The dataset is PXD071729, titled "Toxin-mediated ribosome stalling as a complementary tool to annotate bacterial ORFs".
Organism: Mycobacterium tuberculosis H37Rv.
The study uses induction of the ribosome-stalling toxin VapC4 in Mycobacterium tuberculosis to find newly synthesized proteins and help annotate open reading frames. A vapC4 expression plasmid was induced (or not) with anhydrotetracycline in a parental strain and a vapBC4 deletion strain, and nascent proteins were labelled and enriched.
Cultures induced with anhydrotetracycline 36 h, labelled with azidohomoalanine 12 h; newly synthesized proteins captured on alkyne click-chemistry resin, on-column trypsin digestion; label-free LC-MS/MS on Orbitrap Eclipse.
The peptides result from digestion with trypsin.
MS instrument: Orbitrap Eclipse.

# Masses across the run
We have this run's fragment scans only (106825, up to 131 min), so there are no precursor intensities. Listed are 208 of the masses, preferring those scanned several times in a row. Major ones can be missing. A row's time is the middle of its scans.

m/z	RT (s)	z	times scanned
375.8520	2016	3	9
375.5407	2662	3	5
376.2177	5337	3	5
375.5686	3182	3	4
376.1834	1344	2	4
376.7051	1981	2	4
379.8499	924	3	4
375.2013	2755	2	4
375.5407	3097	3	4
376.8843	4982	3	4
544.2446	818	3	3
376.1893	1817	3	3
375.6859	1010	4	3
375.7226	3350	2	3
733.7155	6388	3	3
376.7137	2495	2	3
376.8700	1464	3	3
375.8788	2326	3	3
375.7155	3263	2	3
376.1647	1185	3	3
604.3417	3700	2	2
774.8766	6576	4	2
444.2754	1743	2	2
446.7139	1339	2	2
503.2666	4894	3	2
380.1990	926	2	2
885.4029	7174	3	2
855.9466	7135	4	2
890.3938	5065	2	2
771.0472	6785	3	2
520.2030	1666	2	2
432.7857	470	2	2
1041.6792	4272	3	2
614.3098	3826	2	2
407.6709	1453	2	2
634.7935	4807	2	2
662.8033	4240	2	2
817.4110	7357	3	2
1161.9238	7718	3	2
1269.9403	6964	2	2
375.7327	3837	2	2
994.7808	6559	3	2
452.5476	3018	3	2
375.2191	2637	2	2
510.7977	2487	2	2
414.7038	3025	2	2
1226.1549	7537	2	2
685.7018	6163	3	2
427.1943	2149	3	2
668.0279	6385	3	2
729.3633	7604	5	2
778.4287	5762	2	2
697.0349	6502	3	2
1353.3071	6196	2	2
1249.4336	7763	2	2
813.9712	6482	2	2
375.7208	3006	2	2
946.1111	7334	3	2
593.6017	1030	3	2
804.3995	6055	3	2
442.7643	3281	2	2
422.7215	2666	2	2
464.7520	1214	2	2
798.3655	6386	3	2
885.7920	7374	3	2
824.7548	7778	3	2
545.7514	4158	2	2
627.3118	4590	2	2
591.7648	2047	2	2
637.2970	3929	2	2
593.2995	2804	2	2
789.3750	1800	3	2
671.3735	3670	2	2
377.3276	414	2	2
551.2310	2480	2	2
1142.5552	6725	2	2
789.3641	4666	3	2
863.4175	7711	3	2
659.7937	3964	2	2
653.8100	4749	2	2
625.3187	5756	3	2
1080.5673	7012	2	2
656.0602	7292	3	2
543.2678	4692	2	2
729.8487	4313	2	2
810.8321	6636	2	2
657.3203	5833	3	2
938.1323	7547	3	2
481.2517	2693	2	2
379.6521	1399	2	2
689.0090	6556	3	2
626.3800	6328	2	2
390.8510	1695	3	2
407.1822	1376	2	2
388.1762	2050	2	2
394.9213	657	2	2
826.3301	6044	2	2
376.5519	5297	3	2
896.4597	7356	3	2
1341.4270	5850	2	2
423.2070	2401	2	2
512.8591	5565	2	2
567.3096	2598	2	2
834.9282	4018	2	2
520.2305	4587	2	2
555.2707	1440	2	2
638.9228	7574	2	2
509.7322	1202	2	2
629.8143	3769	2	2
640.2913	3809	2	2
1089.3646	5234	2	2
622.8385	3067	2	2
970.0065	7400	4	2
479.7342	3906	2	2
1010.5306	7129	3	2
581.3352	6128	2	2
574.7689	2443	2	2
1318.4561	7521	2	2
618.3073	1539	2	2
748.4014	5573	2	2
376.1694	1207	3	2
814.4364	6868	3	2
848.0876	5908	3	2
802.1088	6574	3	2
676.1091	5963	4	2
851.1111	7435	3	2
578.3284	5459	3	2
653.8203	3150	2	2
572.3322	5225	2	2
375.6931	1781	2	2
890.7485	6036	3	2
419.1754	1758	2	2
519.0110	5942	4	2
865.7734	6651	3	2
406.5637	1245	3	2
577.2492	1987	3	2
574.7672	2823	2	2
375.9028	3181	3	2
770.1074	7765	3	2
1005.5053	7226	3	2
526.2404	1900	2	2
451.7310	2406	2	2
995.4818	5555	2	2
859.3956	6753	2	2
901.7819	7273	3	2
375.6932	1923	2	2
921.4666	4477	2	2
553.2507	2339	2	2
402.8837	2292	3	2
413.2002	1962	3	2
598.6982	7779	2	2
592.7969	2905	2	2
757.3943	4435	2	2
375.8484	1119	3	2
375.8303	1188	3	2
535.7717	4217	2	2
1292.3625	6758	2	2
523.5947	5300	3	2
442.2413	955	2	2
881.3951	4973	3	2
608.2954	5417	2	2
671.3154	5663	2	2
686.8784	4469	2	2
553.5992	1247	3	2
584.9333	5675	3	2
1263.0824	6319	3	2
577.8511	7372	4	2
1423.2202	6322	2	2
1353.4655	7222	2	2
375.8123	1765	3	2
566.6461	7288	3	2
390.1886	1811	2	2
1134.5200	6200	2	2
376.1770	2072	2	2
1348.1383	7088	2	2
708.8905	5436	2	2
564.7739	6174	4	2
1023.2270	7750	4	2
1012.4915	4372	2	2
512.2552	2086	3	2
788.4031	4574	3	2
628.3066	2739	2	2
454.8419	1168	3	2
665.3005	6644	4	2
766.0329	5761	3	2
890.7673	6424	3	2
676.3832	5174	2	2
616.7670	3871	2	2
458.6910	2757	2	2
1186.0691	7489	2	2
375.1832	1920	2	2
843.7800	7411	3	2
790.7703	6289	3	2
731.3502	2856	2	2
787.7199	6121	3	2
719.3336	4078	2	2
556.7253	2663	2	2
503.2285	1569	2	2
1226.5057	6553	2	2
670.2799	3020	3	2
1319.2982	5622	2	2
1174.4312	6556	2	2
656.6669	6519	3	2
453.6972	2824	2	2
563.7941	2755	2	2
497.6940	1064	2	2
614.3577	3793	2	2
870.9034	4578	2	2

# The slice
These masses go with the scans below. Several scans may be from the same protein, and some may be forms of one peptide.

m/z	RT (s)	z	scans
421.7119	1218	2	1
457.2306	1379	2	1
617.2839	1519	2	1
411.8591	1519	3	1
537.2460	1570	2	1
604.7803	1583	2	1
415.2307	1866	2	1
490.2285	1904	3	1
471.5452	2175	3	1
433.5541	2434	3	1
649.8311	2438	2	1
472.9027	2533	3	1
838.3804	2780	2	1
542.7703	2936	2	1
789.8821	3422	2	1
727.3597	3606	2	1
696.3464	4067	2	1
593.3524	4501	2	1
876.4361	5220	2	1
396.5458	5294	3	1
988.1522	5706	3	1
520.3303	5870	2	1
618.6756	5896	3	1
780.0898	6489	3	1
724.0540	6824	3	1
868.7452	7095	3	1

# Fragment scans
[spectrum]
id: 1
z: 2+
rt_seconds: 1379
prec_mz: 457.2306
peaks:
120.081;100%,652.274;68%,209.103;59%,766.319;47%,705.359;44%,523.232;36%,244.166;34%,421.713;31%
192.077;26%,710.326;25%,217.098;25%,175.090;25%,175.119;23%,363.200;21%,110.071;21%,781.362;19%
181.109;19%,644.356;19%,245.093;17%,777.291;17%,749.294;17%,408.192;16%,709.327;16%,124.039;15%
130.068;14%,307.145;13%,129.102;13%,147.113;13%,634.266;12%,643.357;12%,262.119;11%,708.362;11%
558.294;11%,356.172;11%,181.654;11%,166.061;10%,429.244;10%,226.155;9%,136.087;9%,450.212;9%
Peak assignments: y1 at 147.113, y2 at 244.166, y4 at 429.244, y5 at 558.294, y6 at 705.359, y7^2+ at 421.713, b2 at 209.103, b3 at 356.172, y1-H2O at 129.102, y2-H2O at 226.155, a2 at 181.109, imm. H at 110.071, imm. F at 120.081
Best match: AHFEANPK
Estimated probability: 0.99
Other contenders: none in contention
Protein: Heme-binding protein Rv0203 (Rv0203, I6X8R5)
Probably co-isolated: FNEC(+57.02)STR/2 at m/z 457.20, with y1 at 175.119, b2 at 262.119, y3 at 363.200, y4 at 523.232, y5 at 652.274, y6 at 766.319

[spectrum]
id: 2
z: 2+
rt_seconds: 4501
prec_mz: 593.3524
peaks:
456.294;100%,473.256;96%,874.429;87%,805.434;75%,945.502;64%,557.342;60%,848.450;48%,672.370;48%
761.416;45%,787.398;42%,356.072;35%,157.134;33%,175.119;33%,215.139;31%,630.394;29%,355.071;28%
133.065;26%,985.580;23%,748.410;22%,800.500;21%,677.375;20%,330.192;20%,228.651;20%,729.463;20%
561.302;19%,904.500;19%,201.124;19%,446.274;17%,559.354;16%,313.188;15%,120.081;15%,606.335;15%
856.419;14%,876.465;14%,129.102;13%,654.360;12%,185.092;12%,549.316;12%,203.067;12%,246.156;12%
Peak assignments: y1 at 175.119, y5 at 559.354, y6 at 630.394, y7 at 729.463, y8 at 800.500, y10 at 985.580, b2 at 201.124
Best match: VTGQAVAAVLTR
Estimated probability: 0.90
Other contenders: none in contention
Protein: UDP-N-acetylmuramoylalanine--D-glutamate ligase (murD, P9WJL5)
Probably co-isolated: AIQVHGAAGVSDDTPLAR/3 at m/z 593.31, with y2 at 246.156, b3 at 313.188, y4 at 456.294, b5 at 549.316, y5 at 557.342, b6 at 606.335, y6 at 672.370, b7 at 677.375, b8 at 748.410, y7 at 787.398, b9 at 805.434, y8 at 874.429, b10 at 904.500

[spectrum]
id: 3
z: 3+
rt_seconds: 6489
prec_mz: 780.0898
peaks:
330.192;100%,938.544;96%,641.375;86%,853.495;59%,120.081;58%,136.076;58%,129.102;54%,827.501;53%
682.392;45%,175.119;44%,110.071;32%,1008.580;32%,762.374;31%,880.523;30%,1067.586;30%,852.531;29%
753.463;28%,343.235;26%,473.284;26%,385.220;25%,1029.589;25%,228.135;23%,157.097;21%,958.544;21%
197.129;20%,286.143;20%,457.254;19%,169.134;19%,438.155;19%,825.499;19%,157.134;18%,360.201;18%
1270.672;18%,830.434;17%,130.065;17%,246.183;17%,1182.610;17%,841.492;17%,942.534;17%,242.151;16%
Peak assignments: y1 at 175.119, y3 at 360.201, y4 at 473.284, y8 at 827.501, y9 at 958.544, y10 at 1029.589, b8 at 853.495, y7-NH3 at 753.463, a8 at 825.499, internal GAL at 242.151
Best match: RPVLTASQPGC(+57.02)AAAMGALLLANR
Estimated probability: 0.90
Other contenders: none in contention
Protein: Conserved hypothetical proline and threonine rich protein (Rv0312, O07239)
Probably co-isolated: RLDTPVVVQFDEPSLPAALGGR/3 at m/z 779.76, with b3 at 385.220, y7 at 641.375, b6 at 682.392, y9 at 841.492, b8 at 880.523, y10 at 938.544, b9 at 1008.580, y11 at 1067.586, y12 at 1182.610

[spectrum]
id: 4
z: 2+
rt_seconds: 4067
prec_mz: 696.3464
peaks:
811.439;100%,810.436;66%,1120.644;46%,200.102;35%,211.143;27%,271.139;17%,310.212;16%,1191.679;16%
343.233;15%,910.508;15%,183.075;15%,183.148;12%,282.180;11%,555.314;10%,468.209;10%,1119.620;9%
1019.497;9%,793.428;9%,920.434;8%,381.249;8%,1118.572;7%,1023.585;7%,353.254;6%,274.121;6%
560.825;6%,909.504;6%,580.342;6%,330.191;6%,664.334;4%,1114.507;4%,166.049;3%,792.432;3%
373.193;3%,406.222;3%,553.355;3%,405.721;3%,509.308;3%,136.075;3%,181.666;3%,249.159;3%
Peak assignments: y8 at 920.434, y9 at 1019.497, y10 at 1118.572, b2 at 274.121, b3 at 373.193
Best match: LC(+57.02)VVSDVDTVER
Estimated probability: 0.90
Other contenders: none in contention
Protein: Possible oxidoreductase (Rv0161, O07406)
Probably co-isolated: AQAPLVPGTPDPVK/2 at m/z 695.39, with b2 at 200.102, b3 at 271.139, y3 at 343.233, y5 at 555.314, y8 at 810.436, y9 at 909.504

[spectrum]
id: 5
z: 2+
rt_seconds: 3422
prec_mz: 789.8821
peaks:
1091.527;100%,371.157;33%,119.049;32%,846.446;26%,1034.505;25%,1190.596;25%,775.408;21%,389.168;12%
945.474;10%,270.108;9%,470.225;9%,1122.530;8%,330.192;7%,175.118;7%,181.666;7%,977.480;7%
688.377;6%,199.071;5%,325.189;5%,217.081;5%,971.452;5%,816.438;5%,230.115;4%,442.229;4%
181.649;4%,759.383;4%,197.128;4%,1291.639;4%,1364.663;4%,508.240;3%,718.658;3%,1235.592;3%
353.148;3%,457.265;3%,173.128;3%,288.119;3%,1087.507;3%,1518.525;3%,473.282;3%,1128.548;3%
Peak assignments: y1 at 175.118, y5 at 473.282, y7 at 688.377, y8 at 775.408, y9 at 846.446, y10 at 977.480, y11 at 1034.505, y12 at 1091.527, y13 at 1190.596, y14 at 1291.639, b2 at 217.081, b3 at 288.119, b4 at 389.168, b2-H2O at 199.071, b3-H2O at 270.108, b4-H2O at 371.157, b5-H2O at 470.225
Best match: DTATVGGMASTNAGGLR
Estimated probability: 0.99
Other contenders: none in contention
Protein: Possible oxidoreductase (Rv0161, O07406)

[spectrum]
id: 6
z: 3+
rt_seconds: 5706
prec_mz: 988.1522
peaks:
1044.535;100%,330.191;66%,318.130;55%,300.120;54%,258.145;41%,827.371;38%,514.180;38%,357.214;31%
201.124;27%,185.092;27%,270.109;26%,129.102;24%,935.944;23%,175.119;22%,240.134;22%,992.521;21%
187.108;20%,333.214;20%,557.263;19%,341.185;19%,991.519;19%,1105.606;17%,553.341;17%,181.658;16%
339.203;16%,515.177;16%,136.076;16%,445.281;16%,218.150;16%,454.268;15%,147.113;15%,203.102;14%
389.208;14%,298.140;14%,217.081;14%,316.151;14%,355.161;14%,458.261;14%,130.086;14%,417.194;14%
Peak assignments: none
Best match: none found

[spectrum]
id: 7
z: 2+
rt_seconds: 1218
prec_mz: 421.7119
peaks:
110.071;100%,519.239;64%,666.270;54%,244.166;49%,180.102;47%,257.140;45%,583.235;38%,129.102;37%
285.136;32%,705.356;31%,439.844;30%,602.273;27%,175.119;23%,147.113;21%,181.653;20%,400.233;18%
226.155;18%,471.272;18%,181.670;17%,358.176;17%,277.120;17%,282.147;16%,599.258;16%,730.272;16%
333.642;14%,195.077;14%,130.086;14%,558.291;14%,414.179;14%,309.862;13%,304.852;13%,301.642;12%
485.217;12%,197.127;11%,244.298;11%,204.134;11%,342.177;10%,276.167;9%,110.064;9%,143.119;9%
Relative to scan 1, this peptide measures about 71.04 Da lighter. Shared peaks include scan 1's y1, y2, y5 and y6. Moved by the same mass: scan 1's b3 to 285.136 (b2 here).
Peak assignments: y1 at 147.113, y2 at 244.166, y5 at 558.291, y6 at 705.356, b2 at 285.136, b3 at 414.179, b4 at 485.217, b5 at 599.258, y1-H2O at 129.102, y1-NH3 at 130.086, y2-H2O at 226.155, a2 at 257.140, imm. H at 110.071
Best match: HFEANPK
Estimated probability: 0.99
Other contenders: none in contention
Protein: Heme-binding protein Rv0203 (Rv0203, I6X8R5)

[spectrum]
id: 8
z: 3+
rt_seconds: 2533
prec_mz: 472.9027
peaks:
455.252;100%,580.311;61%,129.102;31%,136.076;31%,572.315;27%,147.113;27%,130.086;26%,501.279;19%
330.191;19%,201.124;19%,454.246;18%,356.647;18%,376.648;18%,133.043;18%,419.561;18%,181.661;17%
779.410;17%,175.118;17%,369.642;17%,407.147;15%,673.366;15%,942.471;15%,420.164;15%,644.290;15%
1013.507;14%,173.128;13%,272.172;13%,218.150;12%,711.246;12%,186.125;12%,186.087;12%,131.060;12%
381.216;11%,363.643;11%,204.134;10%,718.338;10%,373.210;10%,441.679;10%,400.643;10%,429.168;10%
Peak assignments: y1 at 147.113, y2 at 218.150, y3 at 381.216, y10^2+ at 580.311, y11^3+ at 419.561, y1-H2O at 129.102, y1-NH3 at 130.086, y2-NH3 at 201.124, b6-NH3^2+ at 369.642, a1 at 133.043, imm. Y at 136.076
Best match: C(+57.02)PPDREPALYAK
Estimated probability: 0.75
Other contenders: none in contention
Protein: Possible oxidoreductase (Rv0161, O07406), if the peptide is right
Probably co-isolated: M(+15.99)PHVYVTATQPR/3 at m/z 472.58, with y1 at 175.118, y2 at 272.172, y4 at 501.279, y5 at 572.315, b5 at 644.290, y6 at 673.366

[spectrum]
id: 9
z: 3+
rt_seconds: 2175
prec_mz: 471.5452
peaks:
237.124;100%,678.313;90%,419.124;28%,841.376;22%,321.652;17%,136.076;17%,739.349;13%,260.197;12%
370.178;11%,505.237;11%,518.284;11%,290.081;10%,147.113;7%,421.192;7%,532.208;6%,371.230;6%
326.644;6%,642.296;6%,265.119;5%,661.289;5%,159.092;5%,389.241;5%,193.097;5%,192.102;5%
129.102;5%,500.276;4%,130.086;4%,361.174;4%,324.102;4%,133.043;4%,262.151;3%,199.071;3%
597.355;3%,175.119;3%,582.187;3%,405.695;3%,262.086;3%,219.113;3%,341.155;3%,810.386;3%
Peak assignments: y1 at 175.119, y2 at 262.151, y5 at 505.237, y6 at 642.296, y6^2+ at 321.652, y7 at 739.349, y7^2+ at 370.178, y8 at 810.386, y8^2+ at 405.695, y7-H2O^2+ at 361.174, imm. W at 159.092
Best match: EDATWAPHGGESR
Estimated probability: 0.99
Other contenders: none in contention
Protein: Glucosyl-3-phosphoglycerate phosphatase (gpgP, P9WIC7)
Probably co-isolated: TYC(+57.02)EELK/2 at m/z 471.72, with y1 at 147.113, y2 at 260.197, b2 at 265.119, y3 at 389.241, y4 at 518.284, y5 at 678.313, y6 at 841.376

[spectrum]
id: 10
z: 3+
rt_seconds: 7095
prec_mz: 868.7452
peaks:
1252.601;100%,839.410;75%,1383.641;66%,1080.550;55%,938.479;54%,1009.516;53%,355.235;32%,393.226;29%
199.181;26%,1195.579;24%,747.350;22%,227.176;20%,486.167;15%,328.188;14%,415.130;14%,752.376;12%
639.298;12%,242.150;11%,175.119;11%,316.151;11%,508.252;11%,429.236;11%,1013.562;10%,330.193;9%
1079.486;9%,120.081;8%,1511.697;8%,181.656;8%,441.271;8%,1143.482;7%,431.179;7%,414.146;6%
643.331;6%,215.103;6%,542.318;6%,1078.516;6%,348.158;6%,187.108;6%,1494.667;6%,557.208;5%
Peak assignments: y1 at 175.119, y10 at 1143.482, y10-CH4SO at 1079.486, imm. F at 120.081
Best match: LSTDVATELFAELAGC(+57.02)SSSIEM(+15.99)TR
Estimated probability: 0.60
Other contenders: none in contention
Protein: Conserved hypothetical proline and threonine rich protein (Rv0312, O07239), if the peptide is right
Probably co-isolated: LLQMGDAAVSLMDAFR/2 at m/z 869.43, with b2 at 227.176, b3 at 355.235, y3 at 393.226, y4 at 508.252, y6 at 752.376, y7 at 839.410, y8 at 938.479, y9 at 1009.516, y10 at 1080.550, y11 at 1195.579, y12 at 1252.601, y13 at 1383.641, y14 at 1511.697

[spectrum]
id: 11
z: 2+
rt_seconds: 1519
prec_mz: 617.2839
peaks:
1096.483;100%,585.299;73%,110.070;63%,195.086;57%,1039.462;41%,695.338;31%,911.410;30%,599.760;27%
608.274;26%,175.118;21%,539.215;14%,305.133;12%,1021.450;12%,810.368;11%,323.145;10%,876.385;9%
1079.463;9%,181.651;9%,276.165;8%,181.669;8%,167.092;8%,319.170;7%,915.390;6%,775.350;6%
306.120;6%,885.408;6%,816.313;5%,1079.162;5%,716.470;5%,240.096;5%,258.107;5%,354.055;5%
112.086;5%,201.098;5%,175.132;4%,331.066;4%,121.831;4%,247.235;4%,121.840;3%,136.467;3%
Peak assignments: y1 at 175.118, y3 at 319.170, y6 at 695.338, y7 at 810.368, y8 at 911.410, y9 at 1039.462, y10 at 1096.483, b2 at 195.086, b3 at 323.145, b5 at 539.215, b7 at 816.313, b8 at 915.390, y9-H2O at 1021.450, y10-NH3 at 1079.463, b3-H2O at 305.133, b3-NH3 at 306.120, a2 at 167.092, parent-H2O^2+ at 608.274, imm. H at 110.070, imm. R-NH3 at 112.086
Best match: HGQTDYNVGSR
Estimated probability: 0.99
Other contenders: none in contention
Protein: Glucosyl-3-phosphoglycerate phosphatase (gpgP, P9WIC7)

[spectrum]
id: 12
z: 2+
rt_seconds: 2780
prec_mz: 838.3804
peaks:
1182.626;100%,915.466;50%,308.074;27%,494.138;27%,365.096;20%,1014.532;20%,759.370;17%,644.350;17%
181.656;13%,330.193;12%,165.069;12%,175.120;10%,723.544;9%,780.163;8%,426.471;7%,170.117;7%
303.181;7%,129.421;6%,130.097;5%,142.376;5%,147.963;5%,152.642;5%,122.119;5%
Peak assignments: y1 at 175.120, y2 at 303.181, y6 at 644.350, y7 at 759.370, y9 at 915.466, y10 at 1014.532, y12 at 1182.626, b2 at 308.074, b3 at 365.096, b4 at 494.138
Best match: M(+15.99)C(+57.02)GEPAVGVDAAAQQR
Estimated probability: 0.99
Other contenders: none in contention
Protein: Possible oxidoreductase (Rv0161, O07406)

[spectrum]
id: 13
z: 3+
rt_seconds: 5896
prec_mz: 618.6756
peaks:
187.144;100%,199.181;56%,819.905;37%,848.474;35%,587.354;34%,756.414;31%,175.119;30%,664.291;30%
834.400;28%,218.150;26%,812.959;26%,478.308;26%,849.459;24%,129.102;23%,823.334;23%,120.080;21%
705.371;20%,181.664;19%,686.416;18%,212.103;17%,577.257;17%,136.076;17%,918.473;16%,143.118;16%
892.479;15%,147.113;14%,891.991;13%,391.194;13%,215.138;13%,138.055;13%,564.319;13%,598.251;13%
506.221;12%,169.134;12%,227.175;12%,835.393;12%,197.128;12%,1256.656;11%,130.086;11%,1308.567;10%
Peak assignments: y1 at 175.119, y5 at 587.354, y6 at 686.416, y12 at 1256.656, y14^2+ at 756.414, y15^2+ at 812.959, y16^2+ at 848.474, y17^2+ at 891.991, b3-H2O at 212.103
Best match: ASALVRPGSAEEVAEVLR
Estimated probability: 0.90
Other contenders: none in contention
Protein: Possible oxidoreductase (Rv0161, O07406)

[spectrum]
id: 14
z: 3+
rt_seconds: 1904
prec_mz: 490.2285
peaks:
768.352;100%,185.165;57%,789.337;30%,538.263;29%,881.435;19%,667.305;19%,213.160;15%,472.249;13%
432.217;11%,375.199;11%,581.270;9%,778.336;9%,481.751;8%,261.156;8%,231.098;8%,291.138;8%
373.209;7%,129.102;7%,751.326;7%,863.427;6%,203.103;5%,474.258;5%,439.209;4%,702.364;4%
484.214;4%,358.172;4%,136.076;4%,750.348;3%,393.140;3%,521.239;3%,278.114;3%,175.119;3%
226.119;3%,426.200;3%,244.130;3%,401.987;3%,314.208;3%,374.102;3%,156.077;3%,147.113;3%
Peak assignments: y1 at 156.077, y4 at 484.214, y5 at 581.270, y5^2+ at 291.138, b4 at 472.249, b7 at 789.337, y7-NH3 at 778.336
Best match: SREVSDDVPAEQH
Estimated probability: 0.90
Other contenders: none in contention
Protein: 3-ketosteroid-9-alpha-monooxygenase, oxygenase component (kshA, P71875)
Probably co-isolated: VLTEYNNK/2 at m/z 490.76, with y1 at 147.113, b2 at 213.160, y2 at 261.156, b3 at 314.208, y3 at 375.199, y4 at 538.263, y5 at 667.305, y6 at 768.352, y7 at 881.435

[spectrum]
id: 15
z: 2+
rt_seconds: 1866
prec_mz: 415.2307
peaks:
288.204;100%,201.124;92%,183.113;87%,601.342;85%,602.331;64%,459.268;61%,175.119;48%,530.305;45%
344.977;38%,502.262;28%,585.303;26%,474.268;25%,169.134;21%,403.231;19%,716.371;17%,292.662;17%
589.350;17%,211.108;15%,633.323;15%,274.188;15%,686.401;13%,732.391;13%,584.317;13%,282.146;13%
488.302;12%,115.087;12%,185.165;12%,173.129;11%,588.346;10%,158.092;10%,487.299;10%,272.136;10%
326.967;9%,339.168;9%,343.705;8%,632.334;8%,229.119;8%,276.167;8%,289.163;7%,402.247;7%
Peak assignments: y1 at 175.119, y2 at 289.163, y3 at 402.247, y4 at 459.268, y5 at 530.305, y6 at 601.342, b2 at 229.119, y1-NH3 at 158.092, y2-NH3 at 272.136, y6-NH3 at 584.317, y6-NH3^2+ at 292.662, b2-H2O at 211.108, b3-H2O at 282.146, a2 at 201.124
Best match: EVAAGLNR
Estimated probability: 0.99
Other contenders: none in contention
Protein: ESX-5 secretion system protein EccE5 (eccE5, P9WJE3)

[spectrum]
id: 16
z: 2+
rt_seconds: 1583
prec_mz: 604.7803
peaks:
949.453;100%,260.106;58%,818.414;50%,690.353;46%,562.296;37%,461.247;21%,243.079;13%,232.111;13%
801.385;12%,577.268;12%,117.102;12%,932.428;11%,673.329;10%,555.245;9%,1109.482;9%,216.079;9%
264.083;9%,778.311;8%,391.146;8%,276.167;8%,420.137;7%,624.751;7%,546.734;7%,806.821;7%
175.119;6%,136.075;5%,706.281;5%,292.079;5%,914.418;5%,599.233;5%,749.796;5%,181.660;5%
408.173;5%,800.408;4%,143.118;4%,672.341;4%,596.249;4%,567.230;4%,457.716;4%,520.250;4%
Peak assignments: y1 at 175.119, y2 at 276.167, y4 at 461.247, y5 at 562.296, y6 at 690.353, y7 at 818.414, y8 at 949.453, y9 at 1109.482, y9^2+ at 555.245, b2 at 260.106, b3 at 391.146, y6-H2O at 672.341, y6-NH3 at 673.329, y7-H2O at 800.408, y7-NH3 at 801.385, y8-NH3 at 932.428, y9-NH3^2+ at 546.734, a2 at 232.111, internal C(+57.02)M-CO at 264.083, internal C(+57.02)M at 292.079, internal C(+57.02)MQ at 420.137
Best match: VC(+57.02)MQQTGQTR
Estimated probability: 0.99
Other contenders: none in contention
Protein: Serine/threonine-protein kinase PknF (pknF, P9WI75)

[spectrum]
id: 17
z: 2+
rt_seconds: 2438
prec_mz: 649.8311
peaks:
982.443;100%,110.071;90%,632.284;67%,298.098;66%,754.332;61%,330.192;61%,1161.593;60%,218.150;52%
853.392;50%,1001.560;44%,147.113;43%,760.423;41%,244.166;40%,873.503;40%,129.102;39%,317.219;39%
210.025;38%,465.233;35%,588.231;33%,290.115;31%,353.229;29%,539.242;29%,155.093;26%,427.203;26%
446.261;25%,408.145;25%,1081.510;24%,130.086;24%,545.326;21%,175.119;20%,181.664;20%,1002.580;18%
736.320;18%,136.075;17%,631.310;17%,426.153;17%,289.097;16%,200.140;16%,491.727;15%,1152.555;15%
Peak assignments: y1 at 147.113, y2 at 218.150, y3 at 317.219, y4 at 446.261, y5 at 545.326, y7 at 760.423, y8 at 873.503, y9 at 1001.560, y10 at 1161.593, b2 at 298.098, b3 at 426.153, b4 at 539.242, b6 at 754.332, b7 at 853.392, b7^2+ at 427.203, b8 at 982.443, b8^2+ at 491.727, b9 at 1081.510, b10 at 1152.555, y1-H2O at 129.102, y1-NH3 at 130.086, y2-H2O at 200.140, b3-H2O at 408.145, b6-H2O at 736.320, internal C(+57.02)Q at 289.097, imm. H at 110.071
Best match: HC(+57.02)QLSQVEVAK
Estimated probability: 0.99
Other contenders: none in contention
Protein: Antitoxin HigA1 (higA1, P9WJA7)

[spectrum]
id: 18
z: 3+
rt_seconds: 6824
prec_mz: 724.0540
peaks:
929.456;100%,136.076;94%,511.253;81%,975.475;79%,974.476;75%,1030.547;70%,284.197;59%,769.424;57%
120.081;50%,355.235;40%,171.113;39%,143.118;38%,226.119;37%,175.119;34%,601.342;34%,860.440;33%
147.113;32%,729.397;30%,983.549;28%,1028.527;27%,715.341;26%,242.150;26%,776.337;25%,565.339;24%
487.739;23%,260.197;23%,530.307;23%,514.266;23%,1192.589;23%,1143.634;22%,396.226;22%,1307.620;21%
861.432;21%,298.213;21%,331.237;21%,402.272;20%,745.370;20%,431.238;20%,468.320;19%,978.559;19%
Peak assignments: y1 at 175.119, y4 at 431.238, y5 at 530.307, y6 at 601.342, y7 at 729.397, y8 at 860.440, y10 at 1030.547, y11 at 1143.634, b7 at 715.341
Best match: C(+57.02)SLPISGLQAIGLMQAVQGAR
Estimated probability: 0.90
Other contenders: none in contention
Protein: Heme-binding protein Rv0203 (Rv0203, I6X8R5)
Probably co-isolated: VAILAPQGIDYVC(+57.02)GFYAAIK/3 at m/z 723.72, with y1 at 147.113, b2 at 171.113, y2 at 260.197, b3 at 284.197, y3 at 331.237, y4 at 402.272, b5 at 468.320, y5 at 565.339, y7 at 769.424, y8 at 929.456, b10 at 978.559, y9 at 1028.527

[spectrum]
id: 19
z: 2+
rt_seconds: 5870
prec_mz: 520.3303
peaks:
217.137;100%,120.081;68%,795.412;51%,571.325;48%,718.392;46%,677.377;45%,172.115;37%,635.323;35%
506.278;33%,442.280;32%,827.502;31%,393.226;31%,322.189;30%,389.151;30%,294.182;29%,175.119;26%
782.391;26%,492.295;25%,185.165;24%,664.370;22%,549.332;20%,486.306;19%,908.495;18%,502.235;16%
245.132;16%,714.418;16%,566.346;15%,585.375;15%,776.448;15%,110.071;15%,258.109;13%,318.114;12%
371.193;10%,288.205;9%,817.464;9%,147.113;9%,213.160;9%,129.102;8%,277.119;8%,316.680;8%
Peak assignments: y1 at 175.119, y2 at 288.205, y4 at 486.306, y5 at 585.375, y6 at 714.418, y7 at 827.502, b2 at 213.160, a2 at 185.165
Best match: LVLEVPTLR
Estimated probability: 0.90
Other contenders: none in contention
Protein: Antitoxin HigA1 (higA1, P9WJA7)
Probably co-isolated: ALHAVGQVFEAM(+15.99)IR/3 at m/z 519.95, with b3 at 322.189, b4 at 393.226, b5 at 492.295, y4 at 506.278, y5 at 635.323, b7 at 677.377, b8 at 776.448, y6 at 782.391

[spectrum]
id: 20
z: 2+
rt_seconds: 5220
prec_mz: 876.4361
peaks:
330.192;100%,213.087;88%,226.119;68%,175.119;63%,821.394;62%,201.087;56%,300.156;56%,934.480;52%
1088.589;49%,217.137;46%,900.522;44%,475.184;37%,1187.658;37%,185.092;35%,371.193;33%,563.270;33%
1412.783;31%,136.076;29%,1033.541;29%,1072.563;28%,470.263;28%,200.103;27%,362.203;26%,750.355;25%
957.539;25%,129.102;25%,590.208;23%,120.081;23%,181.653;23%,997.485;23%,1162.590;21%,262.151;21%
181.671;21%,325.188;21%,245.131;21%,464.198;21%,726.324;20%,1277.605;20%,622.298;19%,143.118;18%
Peak assignments: y4 at 464.198, y5 at 563.270, y6 at 726.324, y9 at 997.485, b2 at 201.087, b3 at 300.156, b5 at 470.263, y1-H2O at 129.102, imm. Y at 136.076
Best match: AEVVAVADGITYVDDSK
Estimated probability: 0.90
Other contenders: none in contention
Protein: UDP-N-acetylmuramoylalanine--D-glutamate ligase (murD, P9WJL5)

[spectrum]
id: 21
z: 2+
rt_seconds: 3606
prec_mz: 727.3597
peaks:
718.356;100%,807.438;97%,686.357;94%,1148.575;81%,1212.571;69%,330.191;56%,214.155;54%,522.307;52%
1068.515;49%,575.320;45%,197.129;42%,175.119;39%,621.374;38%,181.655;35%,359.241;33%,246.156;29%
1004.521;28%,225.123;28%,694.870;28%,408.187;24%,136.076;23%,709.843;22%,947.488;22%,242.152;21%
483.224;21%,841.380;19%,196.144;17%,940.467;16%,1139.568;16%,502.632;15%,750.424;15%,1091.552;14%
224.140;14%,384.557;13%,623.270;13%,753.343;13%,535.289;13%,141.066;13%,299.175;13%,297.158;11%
Peak assignments: y1 at 175.119, y2 at 246.156, y3 at 359.241, y4 at 522.307, y5 at 621.374, y6 at 750.424, y7 at 807.438, y10 at 1068.515, y12 at 1212.571, b2 at 242.152, b3 at 299.175, y10-CH4SO at 1004.521, y11-CH4SO at 1091.552, y12-CH4SO at 1148.575, b2-H2O at 224.140, b2-NH3 at 225.123, b6-NH3 at 483.224, a2 at 214.155, parent-H2O^2+ at 718.356, imm. Y at 136.076
Best match: QLGSGGM(+15.99)GEVYLAR
Estimated probability: 0.99
Other contenders: none in contention
Protein: Serine/threonine-protein kinase PknF (pknF, P9WI75)

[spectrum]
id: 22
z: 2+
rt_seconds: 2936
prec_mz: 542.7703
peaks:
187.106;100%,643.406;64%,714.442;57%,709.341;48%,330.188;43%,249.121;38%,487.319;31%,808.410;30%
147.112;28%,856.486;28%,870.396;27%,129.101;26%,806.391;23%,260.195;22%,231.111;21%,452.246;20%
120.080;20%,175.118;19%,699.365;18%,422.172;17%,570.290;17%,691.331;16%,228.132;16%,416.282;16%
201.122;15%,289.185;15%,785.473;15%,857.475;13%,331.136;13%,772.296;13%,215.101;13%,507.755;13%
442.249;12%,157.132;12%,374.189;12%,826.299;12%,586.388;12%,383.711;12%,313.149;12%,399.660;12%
Peak assignments: y1 at 147.112, y3 at 289.185, y4 at 452.246, y6 at 709.341, y7 at 808.410, y1-H2O at 129.101, y2-NH3 at 201.122, y6-H2O at 691.331, a2 at 249.121, imm. F at 120.080
Best match: EFVEQYAAK
Estimated probability: 0.99
Other contenders: none in contention
Protein: Possible monooxygenase (Rv3618, I6X7W8)
Probably co-isolated: SNM(+15.99)GHTQAAAGVAGVIK/3 at m/z 543.28, with y2 at 260.195, y4 at 416.282, y5 at 487.319, y6 at 586.388, y7 at 643.406, y8 at 714.442, b7 at 772.296

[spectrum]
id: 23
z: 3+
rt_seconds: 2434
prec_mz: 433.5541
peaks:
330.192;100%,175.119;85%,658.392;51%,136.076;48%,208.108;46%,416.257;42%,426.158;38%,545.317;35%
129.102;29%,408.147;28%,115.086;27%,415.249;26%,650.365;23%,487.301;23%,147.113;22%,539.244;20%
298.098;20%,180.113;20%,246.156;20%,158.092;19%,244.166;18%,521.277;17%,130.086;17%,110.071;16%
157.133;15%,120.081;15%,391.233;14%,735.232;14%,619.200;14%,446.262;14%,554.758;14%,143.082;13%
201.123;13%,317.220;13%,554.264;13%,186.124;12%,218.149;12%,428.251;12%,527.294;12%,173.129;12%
The same neutral mass as scan 17, in a different charge state and at about the same time. Shared peaks include that scan's b2, b3, b4, y1, y2, y3 and y4.
Peak assignments: y1 at 147.113, y2 at 218.149, y3 at 317.220, y4 at 446.262, b2 at 298.098, b3 at 426.158, b4 at 539.244, y1-H2O at 129.102, y1-NH3 at 130.086, y2-NH3 at 201.123, y4-H2O at 428.251, b3-H2O at 408.147, imm. H at 110.071
Best match: HC(+57.02)QLSQVEVAK
Estimated probability: 0.99
Other contenders: none in contention
Protein: Antitoxin HigA1 (higA1, P9WJA7)

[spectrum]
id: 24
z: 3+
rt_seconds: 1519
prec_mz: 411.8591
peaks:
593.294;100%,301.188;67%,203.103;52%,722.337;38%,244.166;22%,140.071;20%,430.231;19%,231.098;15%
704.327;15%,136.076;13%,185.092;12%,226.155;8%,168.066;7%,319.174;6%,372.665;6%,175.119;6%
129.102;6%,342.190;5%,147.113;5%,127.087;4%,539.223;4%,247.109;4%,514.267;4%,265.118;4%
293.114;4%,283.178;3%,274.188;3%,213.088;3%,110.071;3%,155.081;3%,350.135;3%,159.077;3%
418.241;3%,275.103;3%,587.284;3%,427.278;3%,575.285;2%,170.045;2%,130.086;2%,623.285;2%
The same neutral mass as scan 11, at another charge and at about the same time. Recurring here: that scan's b5, y1 and y3.
Peak assignments: y1 at 175.119, y3 at 319.174, y4 at 418.241, b5 at 539.223, y5-H2O at 514.267, imm. H at 110.071, imm. Y at 136.076
Best match: HGQTDYNVGSR
Estimated probability: 0.90
Other contenders: none in contention
Protein: Glucosyl-3-phosphoglycerate phosphatase (gpgP, P9WIC7)
Probably co-isolated: TEYEGPK/2 at m/z 412.20, with y1 at 147.113, b2 at 231.098, y2 at 244.166, y3 at 301.188, y4 at 430.231, y5 at 593.294, y6 at 722.337

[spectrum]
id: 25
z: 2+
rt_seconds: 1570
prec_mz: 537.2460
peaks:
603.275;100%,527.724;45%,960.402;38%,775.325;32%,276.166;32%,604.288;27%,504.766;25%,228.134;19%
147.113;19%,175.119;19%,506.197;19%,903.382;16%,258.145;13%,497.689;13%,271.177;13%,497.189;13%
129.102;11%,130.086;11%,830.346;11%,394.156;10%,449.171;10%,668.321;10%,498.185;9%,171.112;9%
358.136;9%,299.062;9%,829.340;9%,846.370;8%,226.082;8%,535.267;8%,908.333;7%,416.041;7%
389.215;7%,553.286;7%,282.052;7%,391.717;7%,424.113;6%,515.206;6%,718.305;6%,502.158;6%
Peak assignments: y1 at 175.119, y2 at 276.166, y5 at 603.275, y6 at 718.305, y7 at 775.325, y8 at 846.370, y9 at 903.382, y10 at 960.402, b2 at 171.112, b3 at 228.134, y8-NH3 at 829.340
Best match: LGGAGDPDDTR
Estimated probability: 0.99
Other contenders: none in contention
Protein: Serine/threonine-protein kinase PknF (pknF, P9WI75)

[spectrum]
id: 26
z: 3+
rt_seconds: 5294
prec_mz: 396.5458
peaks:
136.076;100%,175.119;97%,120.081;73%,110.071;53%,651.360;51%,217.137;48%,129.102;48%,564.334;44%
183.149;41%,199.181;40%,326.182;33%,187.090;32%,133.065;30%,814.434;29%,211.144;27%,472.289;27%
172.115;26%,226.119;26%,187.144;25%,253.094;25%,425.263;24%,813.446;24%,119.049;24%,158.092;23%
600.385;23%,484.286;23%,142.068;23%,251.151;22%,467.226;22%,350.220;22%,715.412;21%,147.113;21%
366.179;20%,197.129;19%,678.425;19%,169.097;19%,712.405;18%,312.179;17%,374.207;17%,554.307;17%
Peak assignments: y1 at 175.119, y2 at 312.179, y3 at 425.263, y4 at 554.307, y5 at 651.360, y5^2+ at 326.182, b3 at 374.207, y1-NH3 at 158.092, imm. H at 110.071, imm. Y at 136.076
Best match: YPLYPELHR
Estimated probability: 0.99
Other contenders: none in contention
Protein: Serine hydroxymethyltransferase 2 (glyA2, P9WGI7)

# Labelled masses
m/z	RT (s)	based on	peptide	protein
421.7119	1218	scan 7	HFEANPK	Rv0203
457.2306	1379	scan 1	AHFEANPK	Rv0203
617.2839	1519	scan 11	HGQTDYNVGSR	gpgP
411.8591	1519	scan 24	HGQTDYNVGSR	gpgP
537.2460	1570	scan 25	LGGAGDPDDTR	pknF
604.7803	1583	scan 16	VC(+57.02)MQQTGQTR	pknF
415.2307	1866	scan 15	EVAAGLNR	eccE5
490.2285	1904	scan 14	SREVSDDVPAEQH	kshA
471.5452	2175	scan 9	EDATWAPHGGESR	gpgP
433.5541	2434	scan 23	HC(+57.02)QLSQVEVAK	higA1
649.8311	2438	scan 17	HC(+57.02)QLSQVEVAK	higA1
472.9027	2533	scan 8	C(+57.02)PPDREPALYAK (uncertain)	Possible oxidoreductase (O07406), if the peptide is right
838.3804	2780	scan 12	M(+15.99)C(+57.02)GEPAVGVDAAAQQR	Possible oxidoreductase (O07406)
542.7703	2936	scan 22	EFVEQYAAK	Possible monooxygenase (I6X7W8)
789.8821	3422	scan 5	DTATVGGMASTNAGGLR	Possible oxidoreductase (O07406)
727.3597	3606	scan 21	QLGSGGM(+15.99)GEVYLAR	pknF
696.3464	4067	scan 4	LC(+57.02)VVSDVDTVER	Possible oxidoreductase (O07406)
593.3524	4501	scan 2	VTGQAVAAVLTR	murD
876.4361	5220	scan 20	AEVVAVADGITYVDDSK	murD
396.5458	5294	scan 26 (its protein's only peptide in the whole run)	YPLYPELHR	glyA2 (rests on one peptide)
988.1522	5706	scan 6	unknown	-
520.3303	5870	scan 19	LVLEVPTLR	higA1
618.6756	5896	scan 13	ASALVRPGSAEEVAEVLR	Possible oxidoreductase (O07406)
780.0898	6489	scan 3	RPVLTASQPGC(+57.02)AAAMGALLLANR	Conserved hypothetical proline and threonine rich protein (O07239)
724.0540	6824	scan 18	C(+57.02)SLPISGLQAIGLMQAVQGAR	Rv0203
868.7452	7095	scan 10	LSTDVATELFAELAGC(+57.02)SSSIEM(+15.99)TR (uncertain)	Conserved hypothetical proline and threonine rich protein (O07239), if the peptide is right

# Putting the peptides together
- Scans 1, 7 and 18: 3 peptides of Heme-binding protein Rv0203 (Rv0203, I6X8R5). These scans cover residues 89-96 and 115-135 of its 136 residues.
- Scans 2 and 20: 2 peptides of UDP-N-acetylmuramoylalanine--D-glutamate ligase (murD, P9WJL5). These scans cover residues 28-39 and 325-341 of its 496 residues.
- Scans 4, 5, 12 and 13: 4 peptides of Possible oxidoreductase (Rv0161, O07406). These scans cover residues 36-53, 89-100, 132-148 and 294-309 of its 449 residues. Scan 8 may belong here too.
- Scans 9, 11 and 24: 2 peptides of Glucosyl-3-phosphoglycerate phosphatase (gpgP, P9WIC7). These scans cover residues 11-21 and 111-123 of its 223 residues.
- Scans 16, 21 and 25: 3 peptides of Serine/threonine-protein kinase PknF (pknF, P9WI75). These scans cover residues 17-30, 278-288 and 453-462 of its 476 residues.
- Scans 17, 19 and 23: 2 peptides of Antitoxin HigA1 (higA1, P9WJA7). These scans cover residues 48-58 and 95-103 of its 149 residues.